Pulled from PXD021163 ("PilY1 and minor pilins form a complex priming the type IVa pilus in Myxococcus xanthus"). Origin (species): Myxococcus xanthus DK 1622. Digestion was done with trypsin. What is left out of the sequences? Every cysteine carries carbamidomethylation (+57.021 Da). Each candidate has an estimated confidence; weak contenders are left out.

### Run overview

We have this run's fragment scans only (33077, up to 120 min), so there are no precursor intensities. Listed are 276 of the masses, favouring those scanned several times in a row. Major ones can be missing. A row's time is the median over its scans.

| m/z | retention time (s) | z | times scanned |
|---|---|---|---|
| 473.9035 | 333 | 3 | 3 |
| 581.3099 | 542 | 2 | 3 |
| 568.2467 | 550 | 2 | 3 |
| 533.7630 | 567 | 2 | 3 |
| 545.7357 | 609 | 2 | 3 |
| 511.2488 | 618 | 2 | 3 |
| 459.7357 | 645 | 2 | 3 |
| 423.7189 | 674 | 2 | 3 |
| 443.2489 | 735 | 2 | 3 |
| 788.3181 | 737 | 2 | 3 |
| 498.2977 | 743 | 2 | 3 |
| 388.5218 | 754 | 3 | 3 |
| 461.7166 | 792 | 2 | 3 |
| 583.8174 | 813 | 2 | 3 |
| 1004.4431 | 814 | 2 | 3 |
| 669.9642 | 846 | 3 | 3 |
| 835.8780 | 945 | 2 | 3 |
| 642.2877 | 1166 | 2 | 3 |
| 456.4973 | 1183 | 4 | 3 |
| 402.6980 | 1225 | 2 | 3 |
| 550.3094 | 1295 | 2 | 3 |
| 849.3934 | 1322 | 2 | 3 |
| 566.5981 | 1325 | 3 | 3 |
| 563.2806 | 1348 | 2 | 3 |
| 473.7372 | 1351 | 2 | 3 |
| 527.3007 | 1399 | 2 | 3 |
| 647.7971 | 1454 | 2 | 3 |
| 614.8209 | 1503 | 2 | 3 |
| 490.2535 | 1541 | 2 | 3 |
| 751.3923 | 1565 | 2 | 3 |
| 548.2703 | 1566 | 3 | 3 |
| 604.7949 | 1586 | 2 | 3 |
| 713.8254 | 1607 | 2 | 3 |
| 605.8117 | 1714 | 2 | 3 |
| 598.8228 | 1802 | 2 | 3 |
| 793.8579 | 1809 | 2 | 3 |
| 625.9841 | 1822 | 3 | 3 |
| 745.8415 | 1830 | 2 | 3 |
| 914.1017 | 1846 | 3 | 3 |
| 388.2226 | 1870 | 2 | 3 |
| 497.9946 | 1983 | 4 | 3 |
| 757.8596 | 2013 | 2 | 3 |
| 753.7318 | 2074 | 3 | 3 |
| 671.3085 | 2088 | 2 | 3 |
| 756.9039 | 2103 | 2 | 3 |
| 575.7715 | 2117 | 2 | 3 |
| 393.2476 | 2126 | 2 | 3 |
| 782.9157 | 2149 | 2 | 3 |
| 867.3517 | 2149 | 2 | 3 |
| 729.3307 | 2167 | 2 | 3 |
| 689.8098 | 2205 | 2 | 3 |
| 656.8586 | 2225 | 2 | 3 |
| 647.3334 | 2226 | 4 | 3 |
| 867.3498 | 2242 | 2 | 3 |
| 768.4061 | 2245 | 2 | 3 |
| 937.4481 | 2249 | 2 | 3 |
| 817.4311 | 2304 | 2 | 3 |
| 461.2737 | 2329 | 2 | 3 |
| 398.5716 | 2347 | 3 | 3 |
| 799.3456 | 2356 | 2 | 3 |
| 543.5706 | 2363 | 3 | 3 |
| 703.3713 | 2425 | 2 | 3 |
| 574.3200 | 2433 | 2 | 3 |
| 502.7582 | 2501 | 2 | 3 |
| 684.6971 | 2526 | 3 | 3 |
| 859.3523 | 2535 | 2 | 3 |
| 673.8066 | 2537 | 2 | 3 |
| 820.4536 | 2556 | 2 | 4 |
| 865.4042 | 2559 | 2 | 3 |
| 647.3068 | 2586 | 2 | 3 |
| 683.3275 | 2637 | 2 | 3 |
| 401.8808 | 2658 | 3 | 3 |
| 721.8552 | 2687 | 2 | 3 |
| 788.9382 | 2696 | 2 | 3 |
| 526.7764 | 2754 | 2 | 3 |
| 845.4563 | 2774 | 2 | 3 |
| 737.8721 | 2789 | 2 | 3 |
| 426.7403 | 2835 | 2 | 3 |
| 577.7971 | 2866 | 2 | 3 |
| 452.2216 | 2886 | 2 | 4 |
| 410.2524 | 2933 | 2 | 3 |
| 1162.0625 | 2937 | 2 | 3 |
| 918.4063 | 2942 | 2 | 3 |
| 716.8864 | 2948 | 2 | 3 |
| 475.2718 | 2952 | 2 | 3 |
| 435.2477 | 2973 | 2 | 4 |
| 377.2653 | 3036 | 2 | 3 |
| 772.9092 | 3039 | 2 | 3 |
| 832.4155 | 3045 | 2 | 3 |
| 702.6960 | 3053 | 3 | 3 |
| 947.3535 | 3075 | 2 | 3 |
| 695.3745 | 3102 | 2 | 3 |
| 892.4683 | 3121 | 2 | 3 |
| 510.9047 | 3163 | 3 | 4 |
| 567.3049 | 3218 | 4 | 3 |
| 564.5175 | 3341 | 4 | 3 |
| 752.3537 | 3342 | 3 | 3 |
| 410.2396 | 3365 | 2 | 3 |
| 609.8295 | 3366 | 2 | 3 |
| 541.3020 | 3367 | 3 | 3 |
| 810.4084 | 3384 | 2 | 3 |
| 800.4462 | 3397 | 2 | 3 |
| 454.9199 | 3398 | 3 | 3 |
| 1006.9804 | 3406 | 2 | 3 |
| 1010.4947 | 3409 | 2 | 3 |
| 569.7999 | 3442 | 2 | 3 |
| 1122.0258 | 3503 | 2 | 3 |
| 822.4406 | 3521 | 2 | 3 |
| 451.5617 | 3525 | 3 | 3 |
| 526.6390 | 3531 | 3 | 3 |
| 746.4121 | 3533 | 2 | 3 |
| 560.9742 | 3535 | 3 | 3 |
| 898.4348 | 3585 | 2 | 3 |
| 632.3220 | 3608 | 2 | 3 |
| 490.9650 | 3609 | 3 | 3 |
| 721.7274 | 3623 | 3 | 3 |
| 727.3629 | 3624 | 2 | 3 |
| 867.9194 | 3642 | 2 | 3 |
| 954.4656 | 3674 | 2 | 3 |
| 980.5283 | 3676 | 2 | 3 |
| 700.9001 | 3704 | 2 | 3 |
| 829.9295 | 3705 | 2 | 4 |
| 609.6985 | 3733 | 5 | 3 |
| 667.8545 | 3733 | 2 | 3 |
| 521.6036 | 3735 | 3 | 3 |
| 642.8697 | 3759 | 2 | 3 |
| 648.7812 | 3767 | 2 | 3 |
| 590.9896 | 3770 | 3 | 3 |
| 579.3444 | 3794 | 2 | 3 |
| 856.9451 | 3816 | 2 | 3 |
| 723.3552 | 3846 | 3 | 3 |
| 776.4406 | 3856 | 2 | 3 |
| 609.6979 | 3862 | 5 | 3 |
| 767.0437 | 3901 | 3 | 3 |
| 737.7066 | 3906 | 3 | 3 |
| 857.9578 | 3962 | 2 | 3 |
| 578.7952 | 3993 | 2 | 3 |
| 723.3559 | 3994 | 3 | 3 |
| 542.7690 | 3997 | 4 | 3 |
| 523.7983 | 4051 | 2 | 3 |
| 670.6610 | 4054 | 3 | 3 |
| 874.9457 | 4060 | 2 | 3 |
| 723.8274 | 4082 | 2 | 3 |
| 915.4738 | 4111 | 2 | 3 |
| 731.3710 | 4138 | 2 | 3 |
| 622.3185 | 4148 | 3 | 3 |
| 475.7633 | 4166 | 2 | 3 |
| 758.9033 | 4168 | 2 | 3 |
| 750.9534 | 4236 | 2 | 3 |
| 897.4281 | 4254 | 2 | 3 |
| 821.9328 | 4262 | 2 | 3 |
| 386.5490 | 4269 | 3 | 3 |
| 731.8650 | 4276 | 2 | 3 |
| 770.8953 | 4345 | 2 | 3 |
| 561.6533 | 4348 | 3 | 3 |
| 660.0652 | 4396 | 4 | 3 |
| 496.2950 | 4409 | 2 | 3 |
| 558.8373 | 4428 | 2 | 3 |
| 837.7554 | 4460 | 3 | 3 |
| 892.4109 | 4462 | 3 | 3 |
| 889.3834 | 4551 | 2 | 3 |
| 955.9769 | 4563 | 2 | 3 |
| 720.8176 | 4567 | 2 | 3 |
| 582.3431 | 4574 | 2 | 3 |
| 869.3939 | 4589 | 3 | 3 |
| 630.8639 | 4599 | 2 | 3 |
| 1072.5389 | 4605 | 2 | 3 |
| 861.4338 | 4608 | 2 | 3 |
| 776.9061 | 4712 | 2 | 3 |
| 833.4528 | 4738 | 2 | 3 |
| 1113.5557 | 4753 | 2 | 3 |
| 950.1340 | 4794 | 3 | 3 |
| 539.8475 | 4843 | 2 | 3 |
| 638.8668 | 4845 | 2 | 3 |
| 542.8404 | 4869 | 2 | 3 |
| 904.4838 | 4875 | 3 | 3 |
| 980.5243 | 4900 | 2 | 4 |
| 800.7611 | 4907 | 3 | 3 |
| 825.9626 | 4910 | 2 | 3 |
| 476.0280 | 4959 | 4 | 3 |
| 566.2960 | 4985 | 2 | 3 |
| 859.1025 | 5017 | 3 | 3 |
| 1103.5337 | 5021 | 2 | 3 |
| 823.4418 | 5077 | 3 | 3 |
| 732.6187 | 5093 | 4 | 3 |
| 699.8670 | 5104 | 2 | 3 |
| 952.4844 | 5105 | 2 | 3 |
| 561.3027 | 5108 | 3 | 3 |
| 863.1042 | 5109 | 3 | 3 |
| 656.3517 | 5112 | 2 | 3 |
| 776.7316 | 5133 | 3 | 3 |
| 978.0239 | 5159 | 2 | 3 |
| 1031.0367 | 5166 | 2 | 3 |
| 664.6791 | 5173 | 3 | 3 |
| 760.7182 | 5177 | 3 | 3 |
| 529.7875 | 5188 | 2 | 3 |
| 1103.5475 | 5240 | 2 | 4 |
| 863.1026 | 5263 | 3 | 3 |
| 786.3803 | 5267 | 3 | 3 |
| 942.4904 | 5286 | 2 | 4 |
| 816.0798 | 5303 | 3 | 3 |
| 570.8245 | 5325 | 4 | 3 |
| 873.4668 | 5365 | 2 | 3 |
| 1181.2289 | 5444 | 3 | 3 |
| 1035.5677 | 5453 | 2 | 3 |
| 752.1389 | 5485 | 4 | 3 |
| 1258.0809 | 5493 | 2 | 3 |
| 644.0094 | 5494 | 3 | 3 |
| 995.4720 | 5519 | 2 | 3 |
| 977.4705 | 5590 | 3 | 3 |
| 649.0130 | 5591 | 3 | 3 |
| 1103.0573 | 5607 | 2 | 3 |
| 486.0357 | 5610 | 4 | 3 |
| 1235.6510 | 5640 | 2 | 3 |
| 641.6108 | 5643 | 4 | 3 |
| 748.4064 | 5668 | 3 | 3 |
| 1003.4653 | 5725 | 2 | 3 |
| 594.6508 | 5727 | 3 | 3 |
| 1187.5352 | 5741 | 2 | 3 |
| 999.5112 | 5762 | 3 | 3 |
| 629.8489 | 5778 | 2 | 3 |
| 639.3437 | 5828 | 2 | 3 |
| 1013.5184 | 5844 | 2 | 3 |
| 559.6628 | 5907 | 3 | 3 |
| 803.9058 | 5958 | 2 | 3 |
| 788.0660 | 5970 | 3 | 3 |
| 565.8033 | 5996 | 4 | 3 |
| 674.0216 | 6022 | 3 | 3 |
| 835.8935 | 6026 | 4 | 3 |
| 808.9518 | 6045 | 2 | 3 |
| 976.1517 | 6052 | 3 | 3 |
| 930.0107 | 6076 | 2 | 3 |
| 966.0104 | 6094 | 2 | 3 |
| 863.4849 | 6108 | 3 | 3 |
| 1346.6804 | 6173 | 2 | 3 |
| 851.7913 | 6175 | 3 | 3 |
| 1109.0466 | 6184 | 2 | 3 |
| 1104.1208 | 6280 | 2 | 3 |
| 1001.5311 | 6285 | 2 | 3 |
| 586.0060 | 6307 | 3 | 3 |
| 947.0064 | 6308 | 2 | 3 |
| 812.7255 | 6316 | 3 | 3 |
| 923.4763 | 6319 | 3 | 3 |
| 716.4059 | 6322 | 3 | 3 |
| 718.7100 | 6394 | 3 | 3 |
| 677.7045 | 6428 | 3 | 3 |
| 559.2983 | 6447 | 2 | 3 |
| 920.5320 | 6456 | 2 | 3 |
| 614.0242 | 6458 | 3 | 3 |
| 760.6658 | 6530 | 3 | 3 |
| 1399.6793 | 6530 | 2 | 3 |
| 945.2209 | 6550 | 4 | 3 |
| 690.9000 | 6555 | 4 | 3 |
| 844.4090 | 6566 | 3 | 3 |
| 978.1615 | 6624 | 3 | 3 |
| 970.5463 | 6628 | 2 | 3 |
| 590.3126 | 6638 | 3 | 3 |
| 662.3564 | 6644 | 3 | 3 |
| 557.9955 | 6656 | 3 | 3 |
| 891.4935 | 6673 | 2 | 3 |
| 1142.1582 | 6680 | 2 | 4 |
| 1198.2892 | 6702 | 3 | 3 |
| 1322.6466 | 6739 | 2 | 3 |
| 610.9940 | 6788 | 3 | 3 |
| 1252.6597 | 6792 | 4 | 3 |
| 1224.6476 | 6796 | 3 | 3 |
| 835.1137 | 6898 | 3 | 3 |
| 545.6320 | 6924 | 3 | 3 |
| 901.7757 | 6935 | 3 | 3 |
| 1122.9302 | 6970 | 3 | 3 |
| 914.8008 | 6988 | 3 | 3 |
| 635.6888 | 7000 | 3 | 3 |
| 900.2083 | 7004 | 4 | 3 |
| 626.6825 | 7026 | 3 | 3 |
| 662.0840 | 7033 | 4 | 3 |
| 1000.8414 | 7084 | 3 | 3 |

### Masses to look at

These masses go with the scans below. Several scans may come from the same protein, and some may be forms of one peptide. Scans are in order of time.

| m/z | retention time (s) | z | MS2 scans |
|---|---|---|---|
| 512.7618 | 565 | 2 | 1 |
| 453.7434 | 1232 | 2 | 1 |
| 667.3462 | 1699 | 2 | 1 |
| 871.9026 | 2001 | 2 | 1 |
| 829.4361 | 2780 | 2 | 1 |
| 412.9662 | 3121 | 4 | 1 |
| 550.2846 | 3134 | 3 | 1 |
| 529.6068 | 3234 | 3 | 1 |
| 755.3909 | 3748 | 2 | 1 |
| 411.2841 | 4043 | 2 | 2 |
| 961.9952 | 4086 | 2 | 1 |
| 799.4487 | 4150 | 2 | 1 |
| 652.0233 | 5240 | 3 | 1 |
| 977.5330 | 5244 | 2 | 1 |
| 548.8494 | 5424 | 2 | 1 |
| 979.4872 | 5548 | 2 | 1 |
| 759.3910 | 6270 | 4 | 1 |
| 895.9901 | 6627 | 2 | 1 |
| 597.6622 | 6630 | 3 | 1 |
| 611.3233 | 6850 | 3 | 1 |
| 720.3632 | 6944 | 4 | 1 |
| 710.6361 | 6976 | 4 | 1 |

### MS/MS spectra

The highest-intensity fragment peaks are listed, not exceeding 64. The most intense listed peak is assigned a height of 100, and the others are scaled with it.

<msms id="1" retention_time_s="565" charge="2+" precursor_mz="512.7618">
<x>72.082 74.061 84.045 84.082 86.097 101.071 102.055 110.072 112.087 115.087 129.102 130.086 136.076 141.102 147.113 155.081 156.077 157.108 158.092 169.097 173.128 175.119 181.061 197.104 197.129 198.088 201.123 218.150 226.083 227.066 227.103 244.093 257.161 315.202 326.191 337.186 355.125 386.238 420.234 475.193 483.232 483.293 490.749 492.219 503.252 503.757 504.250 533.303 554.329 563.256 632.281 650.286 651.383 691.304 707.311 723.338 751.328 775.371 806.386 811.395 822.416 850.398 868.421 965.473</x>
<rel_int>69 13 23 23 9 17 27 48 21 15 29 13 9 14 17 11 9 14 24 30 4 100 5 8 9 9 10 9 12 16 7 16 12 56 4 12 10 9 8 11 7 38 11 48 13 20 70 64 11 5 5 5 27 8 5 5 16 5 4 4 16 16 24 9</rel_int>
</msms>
Assigned peaks:
175.119 → y(1)
533.303 → y(5)
811.395 → y(7)
868.421 → y(8)
492.219 → b(4)
563.256 → b(5)
650.286 → b(6)
751.328 → b(7)
850.398 → b(8)
157.108 → y(1)-H2O
158.092 → y(1)-NH3
257.161 → y(2)-NH3
197.104 → b(2)-NH3
475.193 → b(4)-NH3
632.281 → b(6)-H2O
723.338 → a(7)
503.757 → precursor-H2O++
504.250 → precursor-NH3++
173.128 → TV-CO internal
201.123 → TV internal
72.082 → Imm-V
74.061 → Imm-T
112.087 → Imm-R-NH3
136.076 → Imm-Y
Hits:
1) RGYDASTVR, probability 99%

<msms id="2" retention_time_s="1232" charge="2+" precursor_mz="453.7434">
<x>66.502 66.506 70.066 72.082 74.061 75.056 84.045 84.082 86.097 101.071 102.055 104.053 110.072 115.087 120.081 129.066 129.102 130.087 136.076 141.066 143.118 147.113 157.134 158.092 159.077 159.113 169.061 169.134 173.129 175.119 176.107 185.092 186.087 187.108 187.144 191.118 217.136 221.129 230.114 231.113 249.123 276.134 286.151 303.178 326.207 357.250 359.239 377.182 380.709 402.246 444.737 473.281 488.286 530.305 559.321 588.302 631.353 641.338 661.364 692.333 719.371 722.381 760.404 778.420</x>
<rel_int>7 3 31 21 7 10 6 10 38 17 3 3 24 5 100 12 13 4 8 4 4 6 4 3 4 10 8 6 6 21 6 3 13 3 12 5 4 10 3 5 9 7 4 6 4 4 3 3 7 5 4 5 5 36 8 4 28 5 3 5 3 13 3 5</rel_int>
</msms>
Assigned peaks:
175.119 → y(1)
303.178 → y(2)
402.246 → y(3)
473.281 → y(4)
530.305 → y(5)
631.353 → y(6)
778.420 → y(7)
129.066 → b(2)
276.134 → b(3)
377.182 → b(4)
158.092 → y(1)-NH3
286.151 → y(2)-NH3
760.404 → y(7)-H2O
380.709 → y(7)-H2O++
101.071 → a(2)
444.737 → precursor-H2O++
141.066 → TG-H2O internal
159.077 → TG internal
221.129 → FT-CO internal
230.114 → TGA internal
231.113 → FT-H2O internal
249.123 → FT internal
72.082 → Imm-V
74.061 → Imm-T
84.045 → Imm-Q-NH3
120.081 → Imm-F
Hits:
1) GAFTGAVQR, probability 99%

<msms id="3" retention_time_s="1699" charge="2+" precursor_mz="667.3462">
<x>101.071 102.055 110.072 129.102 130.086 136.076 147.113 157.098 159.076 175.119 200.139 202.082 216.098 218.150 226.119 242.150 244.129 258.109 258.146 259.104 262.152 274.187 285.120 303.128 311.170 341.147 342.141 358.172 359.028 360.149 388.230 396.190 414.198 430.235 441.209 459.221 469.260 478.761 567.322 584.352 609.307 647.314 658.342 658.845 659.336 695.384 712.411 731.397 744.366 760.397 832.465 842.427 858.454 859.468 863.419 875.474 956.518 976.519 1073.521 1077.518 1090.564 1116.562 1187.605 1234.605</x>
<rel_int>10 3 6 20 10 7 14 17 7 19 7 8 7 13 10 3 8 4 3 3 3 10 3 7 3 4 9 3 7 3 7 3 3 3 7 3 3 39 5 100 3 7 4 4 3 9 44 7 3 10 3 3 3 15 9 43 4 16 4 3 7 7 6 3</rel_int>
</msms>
Assigned peaks:
175.119 → y(1)
274.187 → y(2)
388.230 → y(3)
584.352 → y(5)
712.411 → y(6)
875.474 → y(7)
976.519 → y(8)
1090.564 → y(9)
157.098 → b(2)
244.129 → b(3)
358.172 → b(4)
459.221 → b(5)
567.322 → y(5)-NH3
695.384 → y(6)-NH3
858.454 → y(7)-NH3
226.119 → b(3)-H2O
341.147 → b(4)-NH3
441.209 → b(5)-H2O
129.102 → a(2)
658.342 → precursor-H2O++
202.082 → SN internal
216.098 → NT internal
259.104 → GSN internal
285.120 → SNT-H2O internal
303.128 → SNT internal
311.170 → PVN internal
360.149 → GSNT internal
101.071 → Imm-Q
136.076 → Imm-Y
658.845 → precursor-H2O++ 13C
Hits:
1) VGSNTYQPVNVR, probability 99%

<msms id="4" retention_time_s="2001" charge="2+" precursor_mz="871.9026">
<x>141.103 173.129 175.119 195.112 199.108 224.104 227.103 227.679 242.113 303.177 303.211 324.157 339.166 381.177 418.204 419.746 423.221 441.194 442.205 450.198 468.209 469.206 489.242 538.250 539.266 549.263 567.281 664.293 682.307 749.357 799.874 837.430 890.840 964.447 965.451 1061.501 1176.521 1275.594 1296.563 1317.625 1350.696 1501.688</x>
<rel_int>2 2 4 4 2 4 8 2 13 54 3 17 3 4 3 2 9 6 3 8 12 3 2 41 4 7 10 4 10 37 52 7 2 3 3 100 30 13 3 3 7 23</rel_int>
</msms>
Assigned peaks:
175.119 → y(1)
303.177 → y(2)
418.204 → y(3)
489.242 → y(4)
749.357 → y(6)
964.447 → y(8)
1061.501 → y(9)
1176.521 → y(10)
1275.594 → y(11)
1501.688 → y(13)
799.874 → y(14)++
242.113 → b(3)
339.166 → b(4)
468.209 → b(5)
567.281 → b(6)
682.307 → b(7)
224.104 → b(3)-H2O
450.198 → b(5)-H2O
549.263 → b(6)-H2O
664.293 → b(7)-H2O
195.112 → PP internal
199.108 → PE-CO internal
227.103 → PE internal
324.157 → PPE internal
381.177 → GPPE internal
423.221 → PPEV internal
441.194 → PEVD internal
538.250 → PPEVD internal
965.451 → y(8) 13C
Hits:
1) SGPPEVDPSQPYADQR, probability 99%

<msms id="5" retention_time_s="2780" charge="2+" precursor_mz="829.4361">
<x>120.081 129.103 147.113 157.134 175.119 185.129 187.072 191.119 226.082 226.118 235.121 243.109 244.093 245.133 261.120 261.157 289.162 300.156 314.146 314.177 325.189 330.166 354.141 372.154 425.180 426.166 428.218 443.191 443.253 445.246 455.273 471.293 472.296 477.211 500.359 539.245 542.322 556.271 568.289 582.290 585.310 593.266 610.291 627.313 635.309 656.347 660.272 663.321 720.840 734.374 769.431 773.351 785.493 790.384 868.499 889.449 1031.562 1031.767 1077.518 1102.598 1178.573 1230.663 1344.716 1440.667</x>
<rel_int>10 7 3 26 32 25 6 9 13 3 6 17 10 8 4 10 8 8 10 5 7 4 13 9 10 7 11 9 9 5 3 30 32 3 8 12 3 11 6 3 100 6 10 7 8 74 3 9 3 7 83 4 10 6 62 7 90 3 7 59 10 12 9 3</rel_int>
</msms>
Assigned peaks:
175.119 → y(1)
289.162 → y(3)
585.310 → y(6)
656.347 → y(7)
769.431 → y(8)
868.499 → y(9)
1031.562 → y(10)
1102.598 → y(11)
1230.663 → y(12)
1344.716 → y(13)
185.129 → b(2)
314.177 → b(3)
428.218 → b(4)
556.271 → b(5)
627.313 → b(6)
790.384 → b(7)
889.449 → b(8)
568.289 → y(6)-NH3
539.245 → b(5)-NH3
610.291 → b(6)-NH3
773.351 → b(7)-NH3
157.134 → a(2)
226.082 → EN-H2O internal
243.109 → NQ internal
244.093 → EN internal
314.146 → NQA internal
354.141 → ENQ-H2O internal
372.154 → ENQ internal
443.191 → ENQA internal
477.211 → NQAY internal
Hits:
1) AIENQAYVLAPAQGGR, probability 99%

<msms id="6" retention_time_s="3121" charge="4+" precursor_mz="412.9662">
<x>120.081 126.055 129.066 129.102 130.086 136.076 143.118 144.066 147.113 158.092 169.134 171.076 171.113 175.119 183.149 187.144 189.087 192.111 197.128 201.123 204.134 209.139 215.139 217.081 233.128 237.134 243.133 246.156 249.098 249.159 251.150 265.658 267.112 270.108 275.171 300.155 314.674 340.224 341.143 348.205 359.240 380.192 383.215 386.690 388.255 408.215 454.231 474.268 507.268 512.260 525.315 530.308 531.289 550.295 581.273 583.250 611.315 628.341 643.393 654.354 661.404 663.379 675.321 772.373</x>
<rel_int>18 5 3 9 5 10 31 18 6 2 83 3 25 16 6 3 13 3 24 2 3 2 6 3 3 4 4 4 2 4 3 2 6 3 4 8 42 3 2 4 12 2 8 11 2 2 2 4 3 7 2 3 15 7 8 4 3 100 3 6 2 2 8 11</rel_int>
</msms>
Assigned peaks:
175.119 → y(1)
246.156 → y(2)
383.215 → y(3)
192.111 → y(3)++
512.260 → y(4)
675.321 → y(5)
772.373 → y(6)
386.690 → y(6)++
408.215 → y(10)+++
217.081 → b(2)
158.092 → y(1)-NH3
189.087 → a(2)
136.076 → Imm-Y
Hits:
1) DTPLHVTLPYEHAR, probability 99%

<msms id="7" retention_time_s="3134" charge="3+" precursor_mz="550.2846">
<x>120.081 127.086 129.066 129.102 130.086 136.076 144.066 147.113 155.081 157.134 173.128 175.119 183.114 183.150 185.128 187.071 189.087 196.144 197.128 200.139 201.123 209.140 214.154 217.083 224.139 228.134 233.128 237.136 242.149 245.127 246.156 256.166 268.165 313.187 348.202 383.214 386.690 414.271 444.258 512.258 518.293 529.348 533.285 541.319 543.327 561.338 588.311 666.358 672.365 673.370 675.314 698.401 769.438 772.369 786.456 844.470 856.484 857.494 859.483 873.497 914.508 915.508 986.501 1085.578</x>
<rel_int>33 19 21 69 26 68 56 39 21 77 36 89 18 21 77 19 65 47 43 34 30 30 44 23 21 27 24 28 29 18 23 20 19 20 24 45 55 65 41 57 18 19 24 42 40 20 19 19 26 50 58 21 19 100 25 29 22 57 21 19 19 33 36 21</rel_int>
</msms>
Same neutral mass as scan 6, at another charge and at about the same time. Shared peaks include scan 6's b(2), y(1), y(2), y(3), y(4), y(5), y(6) and y(6)++.
Assigned peaks:
175.119 → y(1)
246.156 → y(2)
383.214 → y(3)
512.258 → y(4)
675.314 → y(5)
772.369 → y(6)
386.690 → y(6)++
986.501 → y(8)
1085.578 → y(9)
217.083 → b(2)
189.087 → a(2)
348.202 → PLH internal
136.076 → Imm-Y
Hits:
1) DTPLHVTLPYEHAR, probability 99%
Apparently also in the isolation window: QLAIEVPTAR (2+), giving b(2) 242.149, b(3) 313.187, y(4) 444.258, y(5) 543.327, y(6) 672.365, y(8) 856.484

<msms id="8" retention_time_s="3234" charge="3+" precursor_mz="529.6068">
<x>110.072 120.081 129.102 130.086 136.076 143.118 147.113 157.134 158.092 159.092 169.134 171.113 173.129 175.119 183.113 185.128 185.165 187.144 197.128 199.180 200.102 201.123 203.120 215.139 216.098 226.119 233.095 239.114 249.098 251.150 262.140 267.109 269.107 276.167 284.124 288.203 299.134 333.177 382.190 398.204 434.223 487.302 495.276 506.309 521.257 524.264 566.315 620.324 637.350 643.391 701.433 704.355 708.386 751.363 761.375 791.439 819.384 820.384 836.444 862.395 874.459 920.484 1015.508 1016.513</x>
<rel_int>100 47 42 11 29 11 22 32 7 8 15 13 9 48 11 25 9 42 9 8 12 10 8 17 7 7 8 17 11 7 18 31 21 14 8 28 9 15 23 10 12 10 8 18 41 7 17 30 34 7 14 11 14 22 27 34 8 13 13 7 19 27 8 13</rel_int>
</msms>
Assigned peaks:
147.113 → y(1)
262.140 → y(2)
333.177 → y(3)
434.223 → y(4)
521.257 → y(5)
620.324 → y(6)
751.363 → y(7)
269.107 → b(2)
382.190 → b(3)
495.276 → b(4)
566.315 → b(5)
637.350 → b(6)
708.386 → b(7)
836.444 → b(8)
129.102 → y(1)-H2O
130.086 → y(1)-NH3
862.395 → y(8)-NH3
110.072 → Imm-H
Hits:
1) MHLIAAAQMVSTADK, probability 99%

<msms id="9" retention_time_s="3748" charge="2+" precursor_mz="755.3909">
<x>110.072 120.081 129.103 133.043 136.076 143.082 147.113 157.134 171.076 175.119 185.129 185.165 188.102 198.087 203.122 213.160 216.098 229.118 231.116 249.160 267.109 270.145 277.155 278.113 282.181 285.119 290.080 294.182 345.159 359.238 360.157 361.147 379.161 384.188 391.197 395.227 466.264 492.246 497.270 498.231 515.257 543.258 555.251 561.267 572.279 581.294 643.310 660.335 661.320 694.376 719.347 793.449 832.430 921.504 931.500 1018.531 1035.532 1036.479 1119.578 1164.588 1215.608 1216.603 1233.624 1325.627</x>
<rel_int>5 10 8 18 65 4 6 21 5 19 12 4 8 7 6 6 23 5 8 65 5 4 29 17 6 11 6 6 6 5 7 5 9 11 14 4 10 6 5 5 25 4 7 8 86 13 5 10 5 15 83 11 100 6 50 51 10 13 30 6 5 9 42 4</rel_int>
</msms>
Assigned peaks:
175.119 → y(1)
515.257 → y(5)
572.279 → y(6)
719.347 → y(7)
832.430 → y(8)
931.500 → y(9)
1018.531 → y(10)
1119.578 → y(11)
1233.624 → y(12)
277.155 → b(2)
391.197 → b(3)
492.246 → b(4)
498.231 → y(5)-NH3
555.251 → y(6)-NH3
1215.608 → y(12)-H2O
1216.603 → y(12)-NH3
561.267 → b(5)-H2O
660.335 → b(6)-H2O
661.320 → b(6)-NH3
249.160 → a(2)
185.165 → VL-CO internal
188.102 → NT-CO internal
198.087 → NT-H2O internal
213.160 → VL internal
216.098 → NT internal
278.113 → YN internal
379.161 → YNT internal
120.081 → Imm-F
136.076 → Imm-Y
Hits:
1) LYNTSVLFGPGGER, probability 99%
Apparently also in the isolation window: ALCENQVIDATFK (2+), giving y(1) 147.113, b(2) 185.129, y(2) 294.182, b(3) 345.159, y(3) 395.227, y(4) 466.264, y(5) 581.294, y(6) 694.376, y(7) 793.449, y(8) 921.504, y(10) 1164.588

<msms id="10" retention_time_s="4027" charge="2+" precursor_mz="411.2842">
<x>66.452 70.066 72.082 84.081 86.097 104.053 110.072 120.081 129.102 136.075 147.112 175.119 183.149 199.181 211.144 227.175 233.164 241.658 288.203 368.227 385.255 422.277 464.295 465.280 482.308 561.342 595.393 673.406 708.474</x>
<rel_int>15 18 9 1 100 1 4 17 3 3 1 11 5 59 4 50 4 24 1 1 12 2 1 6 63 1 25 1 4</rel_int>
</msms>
Assigned peaks:
175.119 → y(1)
288.203 → y(2)
385.255 → y(3)
482.308 → y(4)
241.658 → y(4)++
595.393 → y(5)
708.474 → y(6)
227.175 → b(2)
368.227 → y(3)-NH3
464.295 → y(4)-H2O
465.280 → y(4)-NH3
199.181 → a(2)
183.149 → LP-CO internal
211.144 → LP internal
70.066 → Imm-P
86.097 → Imm-L/I
Hits:
1) LLLPPLR, probability 90%
2) ILLPPLR, probability 5%

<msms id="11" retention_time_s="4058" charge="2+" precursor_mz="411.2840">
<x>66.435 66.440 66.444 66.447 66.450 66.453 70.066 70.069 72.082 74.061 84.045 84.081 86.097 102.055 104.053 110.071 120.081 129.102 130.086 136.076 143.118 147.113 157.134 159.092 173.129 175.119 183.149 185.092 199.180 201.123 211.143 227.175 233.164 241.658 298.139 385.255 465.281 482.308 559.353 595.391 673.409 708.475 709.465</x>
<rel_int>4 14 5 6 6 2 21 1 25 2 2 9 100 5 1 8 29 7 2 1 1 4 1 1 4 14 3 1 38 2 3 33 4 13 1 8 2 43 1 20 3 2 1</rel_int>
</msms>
Same precursor as scan 10. Recurring here: that scan's b(2), y(1), y(3), y(4), y(4)++, y(5) and y(6).
Assigned peaks:
175.119 → y(1)
385.255 → y(3)
482.308 → y(4)
241.658 → y(4)++
595.391 → y(5)
708.475 → y(6)
227.175 → b(2)
465.281 → y(4)-NH3
199.180 → a(2)
183.149 → LP-CO internal
211.143 → LP internal
70.066 → Imm-P
86.097 → Imm-L/I
Hits:
1) LLLPPLR, probability 90%
2) ILLPPLR, probability 5%

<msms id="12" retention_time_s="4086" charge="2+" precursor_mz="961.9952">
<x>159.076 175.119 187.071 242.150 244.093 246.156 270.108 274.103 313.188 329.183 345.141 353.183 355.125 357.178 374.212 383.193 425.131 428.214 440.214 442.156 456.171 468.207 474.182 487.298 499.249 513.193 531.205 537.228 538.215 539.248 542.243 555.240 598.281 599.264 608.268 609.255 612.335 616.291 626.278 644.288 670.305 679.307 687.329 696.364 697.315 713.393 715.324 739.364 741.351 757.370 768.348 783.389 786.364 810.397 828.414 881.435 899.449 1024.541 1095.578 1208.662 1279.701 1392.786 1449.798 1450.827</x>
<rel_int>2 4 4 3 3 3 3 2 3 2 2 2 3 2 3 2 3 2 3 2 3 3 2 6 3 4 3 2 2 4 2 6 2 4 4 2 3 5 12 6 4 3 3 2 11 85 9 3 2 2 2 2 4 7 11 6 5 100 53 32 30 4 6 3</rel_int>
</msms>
Assigned peaks:
175.119 → y(1)
246.156 → y(2)
374.212 → y(3)
487.298 → y(4)
713.393 → y(6)
1024.541 → y(9)
1208.662 → y(11)
1279.701 → y(12)
1392.786 → y(13)
1449.798 → y(14)
159.076 → b(2)
345.141 → b(4)
474.182 → b(5)
531.205 → b(6)
644.288 → b(7)
715.324 → b(8)
828.414 → b(9)
899.449 → b(10)
696.364 → y(6)-NH3
270.108 → b(3)-H2O
456.171 → b(5)-H2O
513.193 → b(6)-H2O
626.278 → b(7)-H2O
697.315 → b(8)-H2O
810.397 → b(9)-H2O
881.435 → b(10)-H2O
616.291 → a(7)
687.329 → a(8)
187.071 → EG internal
242.150 → LQ internal
244.093 → GEG internal
274.103 → SEG internal
313.188 → LQA internal
357.178 → GEGL internal
383.193 → APVD internal
Hits:
1) ASEGEGLALAPVDPELQAR, probability 99%

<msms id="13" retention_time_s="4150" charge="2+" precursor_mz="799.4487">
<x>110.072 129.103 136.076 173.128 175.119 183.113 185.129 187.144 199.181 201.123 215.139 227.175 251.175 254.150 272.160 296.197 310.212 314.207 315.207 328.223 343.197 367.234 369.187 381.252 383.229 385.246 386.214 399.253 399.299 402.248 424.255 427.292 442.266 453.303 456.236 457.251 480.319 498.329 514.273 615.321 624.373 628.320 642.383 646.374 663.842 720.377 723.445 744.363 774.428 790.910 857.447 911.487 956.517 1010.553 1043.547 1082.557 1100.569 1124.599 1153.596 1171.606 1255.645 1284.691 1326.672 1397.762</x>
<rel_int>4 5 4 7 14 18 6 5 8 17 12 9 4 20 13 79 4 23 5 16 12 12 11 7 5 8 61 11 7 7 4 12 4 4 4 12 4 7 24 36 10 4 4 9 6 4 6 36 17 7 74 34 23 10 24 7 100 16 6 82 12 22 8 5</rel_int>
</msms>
Assigned peaks:
175.119 → y(1)
386.214 → y(4)
457.251 → y(5)
514.273 → y(6)
615.321 → y(7)
744.363 → y(8)
857.447 → y(9)
956.517 → y(10)
1043.547 → y(11)
1100.569 → y(12)
1171.606 → y(13)
1284.691 → y(14)
1397.762 → y(15)
201.123 → b(2)
314.207 → b(3)
427.292 → b(4)
498.329 → b(5)
642.383 → b(7)
369.187 → y(4)-NH3
1082.557 → y(12)-H2O
1153.596 → y(13)-H2O
183.113 → b(2)-H2O
296.197 → b(3)-H2O
480.319 → b(5)-H2O
624.373 → b(7)-H2O
723.445 → b(8)-H2O
173.128 → a(2)
399.299 → a(4)
185.129 → LA internal
187.144 → TL-CO internal
199.181 → LL-CO internal
215.139 → TL internal
227.175 → LL internal
310.212 → TLL-H2O internal
328.223 → TLL internal
Hits:
1) VTLLAGSVLETGAPGGR, probability 99%
Apparently also in the isolation window: GTLAMNVHQMLGGIR (2+), giving b(3) 272.160, b(4) 343.197, y(4) 402.248, y(6) 646.374, y(7) 774.428, y(8) 911.487, y(9) 1010.553, y(10) 1124.599, y(11) 1255.645, y(12) 1326.672

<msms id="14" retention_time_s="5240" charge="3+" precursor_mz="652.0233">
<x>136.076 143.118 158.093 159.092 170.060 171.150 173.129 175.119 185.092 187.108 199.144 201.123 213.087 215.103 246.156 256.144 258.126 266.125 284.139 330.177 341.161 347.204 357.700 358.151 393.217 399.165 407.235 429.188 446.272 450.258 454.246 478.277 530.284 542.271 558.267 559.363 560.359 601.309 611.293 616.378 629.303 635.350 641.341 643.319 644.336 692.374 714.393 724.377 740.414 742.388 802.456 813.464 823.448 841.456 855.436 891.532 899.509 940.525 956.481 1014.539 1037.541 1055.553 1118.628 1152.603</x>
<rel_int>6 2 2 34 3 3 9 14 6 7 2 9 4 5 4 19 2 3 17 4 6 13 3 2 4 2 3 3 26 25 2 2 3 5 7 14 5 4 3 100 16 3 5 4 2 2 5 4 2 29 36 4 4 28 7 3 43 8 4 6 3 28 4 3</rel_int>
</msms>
Assigned peaks:
175.119 → y(1)
246.156 → y(2)
347.204 → y(3)
446.272 → y(4)
616.378 → y(6)
802.456 → y(7)
899.509 → y(8)
450.258 → y(8)++
1014.539 → y(9)
201.123 → b(2)
558.267 → b(5)
629.303 → b(6)
742.388 → b(7)
841.456 → b(8)
940.525 → b(9)
1055.553 → b(10)
1152.603 → b(11)
158.093 → y(1)-NH3
330.177 → y(3)-NH3
393.217 → y(7)-NH3++
611.293 → b(6)-H2O
724.377 → b(7)-H2O
823.448 → b(8)-H2O
1037.541 → b(10)-H2O
173.129 → a(2)
601.309 → a(6)
714.393 → a(7)
813.464 → a(8)
171.150 → VV-CO internal
185.092 → DP-CO internal
187.108 → VD-CO internal
199.144 → VV internal
213.087 → DP internal
215.103 → VD internal
256.144 → PW-CO internal
266.125 → GHA internal
284.139 → PW internal
341.161 → PWG internal
358.151 → YGH internal
399.165 → DPW internal
429.188 → YGHA internal
454.246 → PWGL internal
136.076 → Imm-Y
159.092 → Imm-W
Hits:
1) VTYGHALVVDPWGLVTAR, probability 99%

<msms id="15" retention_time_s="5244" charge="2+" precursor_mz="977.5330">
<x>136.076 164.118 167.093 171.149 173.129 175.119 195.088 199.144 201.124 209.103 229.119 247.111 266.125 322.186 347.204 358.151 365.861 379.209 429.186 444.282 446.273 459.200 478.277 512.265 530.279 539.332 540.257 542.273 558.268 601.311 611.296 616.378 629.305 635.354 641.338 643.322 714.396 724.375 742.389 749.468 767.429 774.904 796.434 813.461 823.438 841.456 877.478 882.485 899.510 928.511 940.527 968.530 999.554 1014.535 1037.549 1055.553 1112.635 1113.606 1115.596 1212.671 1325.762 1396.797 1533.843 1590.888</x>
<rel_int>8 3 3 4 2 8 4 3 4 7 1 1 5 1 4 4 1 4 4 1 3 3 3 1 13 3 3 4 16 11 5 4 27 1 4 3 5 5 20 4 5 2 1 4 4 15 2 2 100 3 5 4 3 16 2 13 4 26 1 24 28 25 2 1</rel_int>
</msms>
The same neutral mass as scan 14, at another charge and at about the same time. Recurring here: scan 14's b(9), b(10), y(1), y(3), y(4), y(6), y(8) and y(9).
Assigned peaks:
175.119 → y(1)
347.204 → y(3)
446.273 → y(4)
616.378 → y(6)
899.510 → y(8)
1014.535 → y(9)
1113.606 → y(10)
1212.671 → y(11)
1325.762 → y(12)
1396.797 → y(13)
1533.843 → y(14)
767.429 → y(14)++
1590.888 → y(15)
877.478 → y(16)++
201.124 → b(2)
558.268 → b(5)
629.305 → b(6)
742.389 → b(7)
841.456 → b(8)
940.527 → b(9)
1055.553 → b(10)
882.485 → y(8)-NH3
540.257 → b(5)-H2O
611.296 → b(6)-H2O
724.375 → b(7)-H2O
1037.549 → b(10)-H2O
173.129 → a(2)
601.311 → a(6)
714.396 → a(7)
813.461 → a(8)
968.530 → precursor-H2O++
167.093 → GH-CO internal
171.149 → VV-CO internal
195.088 → GH internal
199.144 → VV internal
209.103 → HA internal
266.125 → GHA internal
322.186 → HAL internal
358.151 → YGH internal
379.209 → GHAL internal
429.186 → YGHA internal
459.200 → TYGH internal
136.076 → Imm-Y
Hits:
1) VTYGHALVVDPWGLVTAR, probability 99%

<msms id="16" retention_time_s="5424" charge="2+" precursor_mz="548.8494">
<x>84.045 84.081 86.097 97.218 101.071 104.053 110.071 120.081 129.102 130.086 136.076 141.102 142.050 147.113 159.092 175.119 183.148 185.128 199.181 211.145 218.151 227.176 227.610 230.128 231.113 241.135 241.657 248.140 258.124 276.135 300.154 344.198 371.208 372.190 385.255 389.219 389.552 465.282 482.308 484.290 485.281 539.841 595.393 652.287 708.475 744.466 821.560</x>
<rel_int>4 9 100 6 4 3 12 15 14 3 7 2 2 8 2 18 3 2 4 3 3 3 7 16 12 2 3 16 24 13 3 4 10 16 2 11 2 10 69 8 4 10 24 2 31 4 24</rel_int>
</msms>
Assigned peaks:
175.119 → y(1)
385.255 → y(3)
482.308 → y(4)
241.657 → y(4)++
595.393 → y(5)
708.475 → y(6)
821.560 → y(7)
276.135 → b(2)
389.219 → b(3)
465.282 → y(4)-NH3
258.124 → b(2)-H2O
371.208 → b(3)-H2O
372.190 → b(3)-NH3
484.290 → b(4)-H2O
101.071 → a(1)
248.140 → a(2)
539.841 → precursor-H2O++
183.148 → LP-CO internal
199.181 → IL-CO internal
211.145 → LP internal
227.176 → IL internal
84.045 → Imm-Q-NH3
86.097 → Imm-L/I
120.081 → Imm-F
Hits:
1) QFILLPPLR, probability 99%

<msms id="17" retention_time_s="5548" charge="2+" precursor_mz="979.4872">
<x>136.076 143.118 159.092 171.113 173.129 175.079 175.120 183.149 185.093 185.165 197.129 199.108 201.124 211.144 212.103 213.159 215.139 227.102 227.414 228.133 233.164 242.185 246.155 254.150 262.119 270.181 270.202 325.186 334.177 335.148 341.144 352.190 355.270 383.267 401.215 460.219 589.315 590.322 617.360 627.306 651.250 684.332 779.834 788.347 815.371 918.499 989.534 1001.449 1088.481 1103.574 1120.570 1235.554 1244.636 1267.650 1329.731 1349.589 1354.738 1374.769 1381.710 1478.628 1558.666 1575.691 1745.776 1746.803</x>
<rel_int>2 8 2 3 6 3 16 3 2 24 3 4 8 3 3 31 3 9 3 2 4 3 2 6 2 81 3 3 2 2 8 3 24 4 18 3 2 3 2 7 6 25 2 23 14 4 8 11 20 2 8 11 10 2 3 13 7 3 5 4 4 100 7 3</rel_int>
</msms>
Assigned peaks:
175.120 → y(1)
401.215 → y(3)
627.306 → y(5)
684.332 → y(6)
815.371 → y(7)
1001.449 → y(8)
1088.481 → y(9)
1235.554 → y(10)
1349.589 → y(11)
1478.628 → y(12)
1575.691 → y(13)
788.347 → y(13)++
1745.776 → y(15)
213.159 → b(2)
270.181 → b(3)
383.267 → b(4)
1558.666 → y(13)-NH3
779.834 → y(13)-NH3++
185.165 → a(2)
242.185 → a(3)
355.270 → a(4)
143.118 → GL-CO internal
171.113 → GL internal
183.149 → LP-CO internal
199.108 → PE-CO internal
211.144 → LP internal
227.102 → PE internal
262.119 → NF internal
341.144 → PEN internal
159.092 → Imm-W
Hits:
1) LVGLPENFSWMGPEPER, probability 90%

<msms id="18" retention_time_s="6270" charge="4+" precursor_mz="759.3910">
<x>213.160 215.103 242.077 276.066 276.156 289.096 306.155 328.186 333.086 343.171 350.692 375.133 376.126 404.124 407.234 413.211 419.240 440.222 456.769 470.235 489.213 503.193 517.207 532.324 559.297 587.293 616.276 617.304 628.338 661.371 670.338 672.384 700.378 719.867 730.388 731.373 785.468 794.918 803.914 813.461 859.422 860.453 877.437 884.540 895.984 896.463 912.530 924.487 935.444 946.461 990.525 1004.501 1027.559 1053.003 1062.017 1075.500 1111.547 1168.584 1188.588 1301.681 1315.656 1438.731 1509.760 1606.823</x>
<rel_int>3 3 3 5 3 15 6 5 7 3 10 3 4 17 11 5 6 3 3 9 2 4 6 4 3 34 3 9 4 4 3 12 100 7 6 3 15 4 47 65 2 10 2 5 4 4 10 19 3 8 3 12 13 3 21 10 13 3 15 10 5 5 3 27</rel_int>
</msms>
Assigned peaks:
276.156 → y(2)
413.211 → y(3)
470.235 → y(4)
617.304 → y(5)
730.388 → y(6)
859.422 → y(7)
946.461 → y(8)
1075.500 → y(9)
1188.588 → y(10)
1301.681 → y(11)
1438.731 → y(12)
719.867 → y(12)++
1509.760 → y(13)
1606.823 → y(14)
803.914 → y(14)++
860.453 → y(15)++
895.984 → y(16)++
924.487 → y(17)++
1004.501 → y(18)++
1062.017 → y(19)++
1111.547 → y(20)++
343.171 → b(3)
440.222 → b(4)
587.293 → b(5)
700.378 → b(6)
350.692 → b(6)++
813.461 → b(7)
407.234 → b(7)++
912.530 → b(8)
456.769 → b(8)++
1027.559 → b(9)
1315.656 → b(12)
1053.003 → y(19)-H2O++
559.297 → a(5)
672.384 → a(6)
785.468 → a(7)
884.540 → a(8)
213.160 → IV internal
215.103 → VD internal
276.066 → DC internal
289.096 → CGA internal
306.155 → PAH internal
328.186 → IVD internal
333.086 → DCG internal
375.133 → VDC internal
404.124 → DCGA internal
419.240 → IPAH internal
532.324 → PAHLL internal
661.371 → PAHLLE internal
Hits:
1) RDAPFLIVDCGAIPAHLLESELFGHEK, probability 99%

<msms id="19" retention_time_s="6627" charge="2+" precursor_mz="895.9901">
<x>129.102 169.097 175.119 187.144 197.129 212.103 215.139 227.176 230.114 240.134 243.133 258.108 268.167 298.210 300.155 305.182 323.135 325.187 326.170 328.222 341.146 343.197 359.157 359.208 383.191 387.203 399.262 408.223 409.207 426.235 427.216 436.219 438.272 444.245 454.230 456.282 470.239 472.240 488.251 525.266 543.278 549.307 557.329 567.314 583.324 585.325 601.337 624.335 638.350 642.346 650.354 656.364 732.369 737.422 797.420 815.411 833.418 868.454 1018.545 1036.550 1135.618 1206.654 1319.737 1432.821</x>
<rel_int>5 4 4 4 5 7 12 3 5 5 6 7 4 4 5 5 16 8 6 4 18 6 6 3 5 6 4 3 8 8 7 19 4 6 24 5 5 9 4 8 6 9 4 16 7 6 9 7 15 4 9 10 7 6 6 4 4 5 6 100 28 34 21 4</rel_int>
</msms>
Assigned peaks:
305.182 → y(3)
436.219 → y(4)
549.307 → y(5)
650.354 → y(6)
797.420 → y(7)
868.454 → y(8)
1036.550 → y(10)
1135.618 → y(11)
1206.654 → y(12)
1319.737 → y(13)
1432.821 → y(14)
258.108 → b(3)
359.157 → b(4)
472.240 → b(5)
585.325 → b(6)
656.364 → b(7)
129.102 → y(1)-H2O
1018.545 → y(10)-H2O
341.146 → b(4)-H2O
454.230 → b(5)-H2O
567.314 → b(6)-H2O
638.350 → b(7)-H2O
737.422 → b(8)-H2O
230.114 → a(3)
444.245 → a(5)
557.329 → a(6)
169.097 → PA internal
187.144 → TL-CO internal
197.129 → VP internal
215.139 → TL internal
227.176 → LL internal
240.134 → PAA internal
268.167 → AVP internal
298.210 → LLA internal
328.222 → TLL internal
343.197 → GATL internal
387.203 → PAAF internal
399.262 → ATLL internal
488.251 → PAAFT internal
601.337 → PAAFTL internal
Hits:
1) EGATLLAVPAAFTLMTGK, probability 99%

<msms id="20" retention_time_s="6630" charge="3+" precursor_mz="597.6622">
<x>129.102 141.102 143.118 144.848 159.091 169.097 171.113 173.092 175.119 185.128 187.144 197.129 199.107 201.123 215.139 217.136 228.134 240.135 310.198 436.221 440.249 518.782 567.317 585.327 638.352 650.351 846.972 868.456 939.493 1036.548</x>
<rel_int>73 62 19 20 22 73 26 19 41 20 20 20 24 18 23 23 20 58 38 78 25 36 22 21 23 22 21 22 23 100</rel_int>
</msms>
The same neutral mass as scan 19, at another charge and at about the same time. The peaks in common include that scan's b(6), y(4), y(6), y(8) and y(10).
Assigned peaks:
436.221 → y(4)
650.351 → y(6)
868.456 → y(8)
939.493 → y(9)
1036.548 → y(10)
518.782 → y(10)++
585.327 → b(6)
129.102 → y(1)-H2O
567.317 → b(6)-H2O
638.352 → b(7)-H2O
240.135 → PAA internal
Hits:
1) EGATLLAVPAAFTLMTGK, probability 90%

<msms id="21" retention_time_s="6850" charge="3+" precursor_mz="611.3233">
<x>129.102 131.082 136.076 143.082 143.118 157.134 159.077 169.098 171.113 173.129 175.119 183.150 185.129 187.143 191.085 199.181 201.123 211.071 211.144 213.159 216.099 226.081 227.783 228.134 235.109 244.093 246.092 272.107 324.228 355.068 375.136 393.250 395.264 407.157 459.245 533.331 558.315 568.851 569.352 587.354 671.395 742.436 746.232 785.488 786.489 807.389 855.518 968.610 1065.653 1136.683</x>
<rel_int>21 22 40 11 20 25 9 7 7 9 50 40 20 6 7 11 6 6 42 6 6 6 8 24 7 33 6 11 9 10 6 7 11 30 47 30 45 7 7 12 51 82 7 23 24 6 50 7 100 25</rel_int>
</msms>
Assigned peaks:
175.119 → y(1)
459.245 → y(3)
558.315 → y(4)
671.395 → y(5)
742.436 → y(6)
855.518 → y(7)
968.610 → y(8)
1065.653 → y(9)
533.331 → y(9)++
1136.683 → y(10)
568.851 → y(10)++
159.077 → b(2)
272.107 → b(3)-H2O
131.082 → a(2)
157.134 → LA-CO internal
169.098 → AP internal
183.150 → PL-CO internal
185.129 → LA internal
211.144 → PL internal
213.159 → LV internal
216.099 → NE-CO internal
226.081 → NE-H2O internal
235.109 → YA internal
244.093 → NE internal
246.092 → MN internal
324.228 → PLL internal
375.136 → MNE internal
395.264 → APLL internal
407.157 → NEY internal
136.076 → Imm-Y
569.352 → y(10)++ 13C
Hits:
1) ASMNEYAPLLALVFHR, probability 99%

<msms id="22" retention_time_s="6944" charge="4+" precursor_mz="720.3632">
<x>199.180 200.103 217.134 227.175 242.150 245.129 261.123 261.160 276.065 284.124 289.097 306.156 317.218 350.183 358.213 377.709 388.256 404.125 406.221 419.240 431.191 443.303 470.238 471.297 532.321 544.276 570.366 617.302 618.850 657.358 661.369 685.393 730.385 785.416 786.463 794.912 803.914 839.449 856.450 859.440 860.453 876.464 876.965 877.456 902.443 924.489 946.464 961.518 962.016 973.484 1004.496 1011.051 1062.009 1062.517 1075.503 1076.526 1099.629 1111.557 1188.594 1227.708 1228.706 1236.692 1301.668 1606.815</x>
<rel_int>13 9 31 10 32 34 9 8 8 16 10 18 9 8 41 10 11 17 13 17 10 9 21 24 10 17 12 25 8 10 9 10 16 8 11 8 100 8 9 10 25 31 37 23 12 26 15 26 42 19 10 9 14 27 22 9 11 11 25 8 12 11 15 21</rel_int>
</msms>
Compared with scan 18, this peptide measures about 156.11 Da lighter. Shared peaks include that scan's y(11), y(14), y(14)++, y(15)++, y(17)++, y(18)++, y(19)++ and y(20)++. Moved by the same mass: that scan's b(5) to 431.191 (b(4) here), b(6) to 544.276 (b(5) here), b(7) to 657.358 (b(6) here).
Assigned peaks:
470.238 → y(4)
617.302 → y(5)
730.385 → y(6)
859.440 → y(7)
946.464 → y(8)
1075.503 → y(9)
1188.594 → y(10)
1301.668 → y(11)
1606.815 → y(14)
803.914 → y(14)++
860.453 → y(15)++
924.489 → y(17)++
1004.496 → y(18)++
1062.009 → y(19)++
1111.557 → y(20)++
284.124 → b(3)
431.191 → b(4)
544.276 → b(5)
657.358 → b(6)
794.912 → y(14)-H2O++
242.150 → GAI internal
289.097 → CGA internal
306.156 → PAH internal
358.213 → PFL internal
404.125 → DCGA internal
419.240 → IPAH internal
471.297 → PFLI internal
532.321 → PAHLL internal
570.366 → PFLIV internal
661.369 → PAHLLE internal
685.393 → PFLIVD internal
1062.517 → y(19)++ 13C
Hits:
1) DAPFLIVDCGAIPAHLLESELFGHEK, probability 90%

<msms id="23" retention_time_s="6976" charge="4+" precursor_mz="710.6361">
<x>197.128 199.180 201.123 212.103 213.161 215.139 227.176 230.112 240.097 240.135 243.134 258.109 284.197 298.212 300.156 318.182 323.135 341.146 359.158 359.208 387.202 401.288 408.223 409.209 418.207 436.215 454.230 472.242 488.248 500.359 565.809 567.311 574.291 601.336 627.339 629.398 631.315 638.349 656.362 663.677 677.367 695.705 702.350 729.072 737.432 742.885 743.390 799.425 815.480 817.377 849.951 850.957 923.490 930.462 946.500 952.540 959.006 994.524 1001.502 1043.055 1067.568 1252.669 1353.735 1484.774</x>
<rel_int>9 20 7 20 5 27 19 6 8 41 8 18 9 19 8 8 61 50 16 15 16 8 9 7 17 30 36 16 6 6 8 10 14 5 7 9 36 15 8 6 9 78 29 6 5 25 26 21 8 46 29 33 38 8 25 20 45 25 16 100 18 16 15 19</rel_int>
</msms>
Compared with scan 19, this peptide measures about 1048.55 Da heavier. Recurring here: that scan's b(3), b(4), b(5) and b(7). Moved by the same mass: scan 19's y(3) to 1353.735 (y(11) here), y(4) to 1484.774 (y(12) here).
Assigned peaks:
401.288 → y(3)
500.359 → y(4)
629.398 → y(5)
815.480 → y(6)
952.540 → y(7)
318.182 → y(7)+++
1067.568 → y(8)
1252.669 → y(10)
1353.735 → y(11)
677.367 → y(11)++
1484.774 → y(12)
742.885 → y(12)++
799.425 → y(13)++
849.951 → y(14)++
923.490 → y(15)++
959.006 → y(16)++
994.524 → y(17)++
1043.055 → y(18)++
695.705 → y(18)+++
258.109 → b(3)
359.158 → b(4)
472.242 → b(5)
656.362 → b(7)
240.097 → b(3)-H2O
341.146 → b(4)-H2O
454.230 → b(5)-H2O
567.311 → b(6)-H2O
638.349 → b(7)-H2O
737.432 → b(8)-H2O
230.112 → a(3)
197.128 → VP internal
199.180 → LL-CO internal
213.161 → VL internal
215.139 → TL internal
227.176 → LL internal
240.135 → PAA internal
284.197 → LAV internal
298.212 → LLA internal
387.202 → PAAF internal
488.248 → PAAFT internal
601.336 → PAAFTL internal
743.390 → y(12)++ 13C
Hits:
1) EGATLLAVPAAFTLMTGKDHWEVLLR, probability 99%
Apparently also in the isolation window: VAFLSDLEAIAAIDAGGVGEGR (3+), giving y(4) 418.207, y(6) 574.291, y(7) 631.315, y(8) 702.350, y(9) 817.377, y(10) 930.462, y(11) 1001.502

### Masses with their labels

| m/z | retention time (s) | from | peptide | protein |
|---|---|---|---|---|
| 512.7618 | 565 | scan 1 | RGYDASTVR | Sigma-54 dependent transcriptional regulator, Fis family (Q1D7S5) |
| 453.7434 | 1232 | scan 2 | GAFTGAVQR | Sigma-54 dependent transcriptional regulator, Fis family (Q1D7S5) |
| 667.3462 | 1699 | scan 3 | VGSNTYQPVNVR | Sigma-54 dependent transcriptional regulator, Fis family (Q1D7S5) |
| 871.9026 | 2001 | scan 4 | SGPPEVDPSQPYADQR | Sigma-54 dependent transcriptional regulator, Fis family (Q1D7S5) |
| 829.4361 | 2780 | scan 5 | AIENQAYVLAPAQGGR | Hydrolase, carbon-nitrogen family (Q1DAN0) |
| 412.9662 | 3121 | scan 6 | DTPLHVTLPYEHAR | Sigma-54 dependent transcriptional regulator, Fis family (Q1D7S5) |
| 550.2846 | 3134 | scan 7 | DTPLHVTLPYEHAR | Sigma-54 dependent transcriptional regulator, Fis family (Q1D7S5) |
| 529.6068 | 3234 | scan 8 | MHLIAAAQMVSTADK | Hydrolase, carbon-nitrogen family (Q1DAN0) |
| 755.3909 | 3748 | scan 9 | LYNTSVLFGPGGER | Hydrolase, carbon-nitrogen family (Q1DAN0) |
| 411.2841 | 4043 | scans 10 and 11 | LLLPPLR | Sigma-54 dependent transcriptional regulator, Fis family (Q1D7S5) |
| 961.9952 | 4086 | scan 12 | ASEGEGLALAPVDPELQAR | Hydrolase, carbon-nitrogen family (Q1DAN0) |
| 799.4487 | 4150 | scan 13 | VTLLAGSVLETGAPGGR | Hydrolase, carbon-nitrogen family (Q1DAN0) |
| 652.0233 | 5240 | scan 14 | VTYGHALVVDPWGLVTAR | Hydrolase, carbon-nitrogen family (Q1DAN0) |
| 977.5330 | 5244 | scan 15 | VTYGHALVVDPWGLVTAR | Hydrolase, carbon-nitrogen family (Q1DAN0) |
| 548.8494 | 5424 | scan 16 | QFILLPPLR | a variant or close relative of Sigma-54 dependent transcriptional regulator, Fis family (Q1D7S5) |
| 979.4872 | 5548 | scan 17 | LVGLPENFSWMGPEPER | Hydrolase, carbon-nitrogen family (Q1DAN0) |
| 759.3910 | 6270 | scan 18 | RDAPFLIVDCGAIPAHLLESELFGHEK | Sigma-54 dependent transcriptional regulator, Fis family (Q1D7S5) |
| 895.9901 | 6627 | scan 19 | EGATLLAVPAAFTLMTGK | Hydrolase, carbon-nitrogen family (Q1DAN0) |
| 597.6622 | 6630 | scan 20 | EGATLLAVPAAFTLMTGK | Hydrolase, carbon-nitrogen family (Q1DAN0) |
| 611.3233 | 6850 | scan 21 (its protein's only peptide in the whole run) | ASMNEYAPLLALVFHR | Beta-lactamase (Q1D9Y2) (rests on one peptide) |
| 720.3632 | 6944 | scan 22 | DAPFLIVDCGAIPAHLLESELFGHEK | Sigma-54 dependent transcriptional regulator, Fis family (Q1D7S5) |
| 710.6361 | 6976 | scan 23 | EGATLLAVPAAFTLMTGKDHWEVLLR | Hydrolase, carbon-nitrogen family (Q1DAN0) |

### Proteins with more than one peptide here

- Scans 1, 2, 3, 4, 6, 7, 10, 11, 16, 18 and 22: 9 peptides of Sigma-54 dependent transcriptional regulator, Fis family (MXAN_3095, Q1D7S5) or of its close relatives.
- Scans 5, 8, 9, 12, 13, 14, 15, 17, 19, 20 and 23: 9 peptides of Hydrolase, carbon-nitrogen family (MXAN_2064, Q1DAN0). These scans cover residues 1-15, 36-52, 76-106, 168-193, 196-211 and 217-253 of its 267 residues.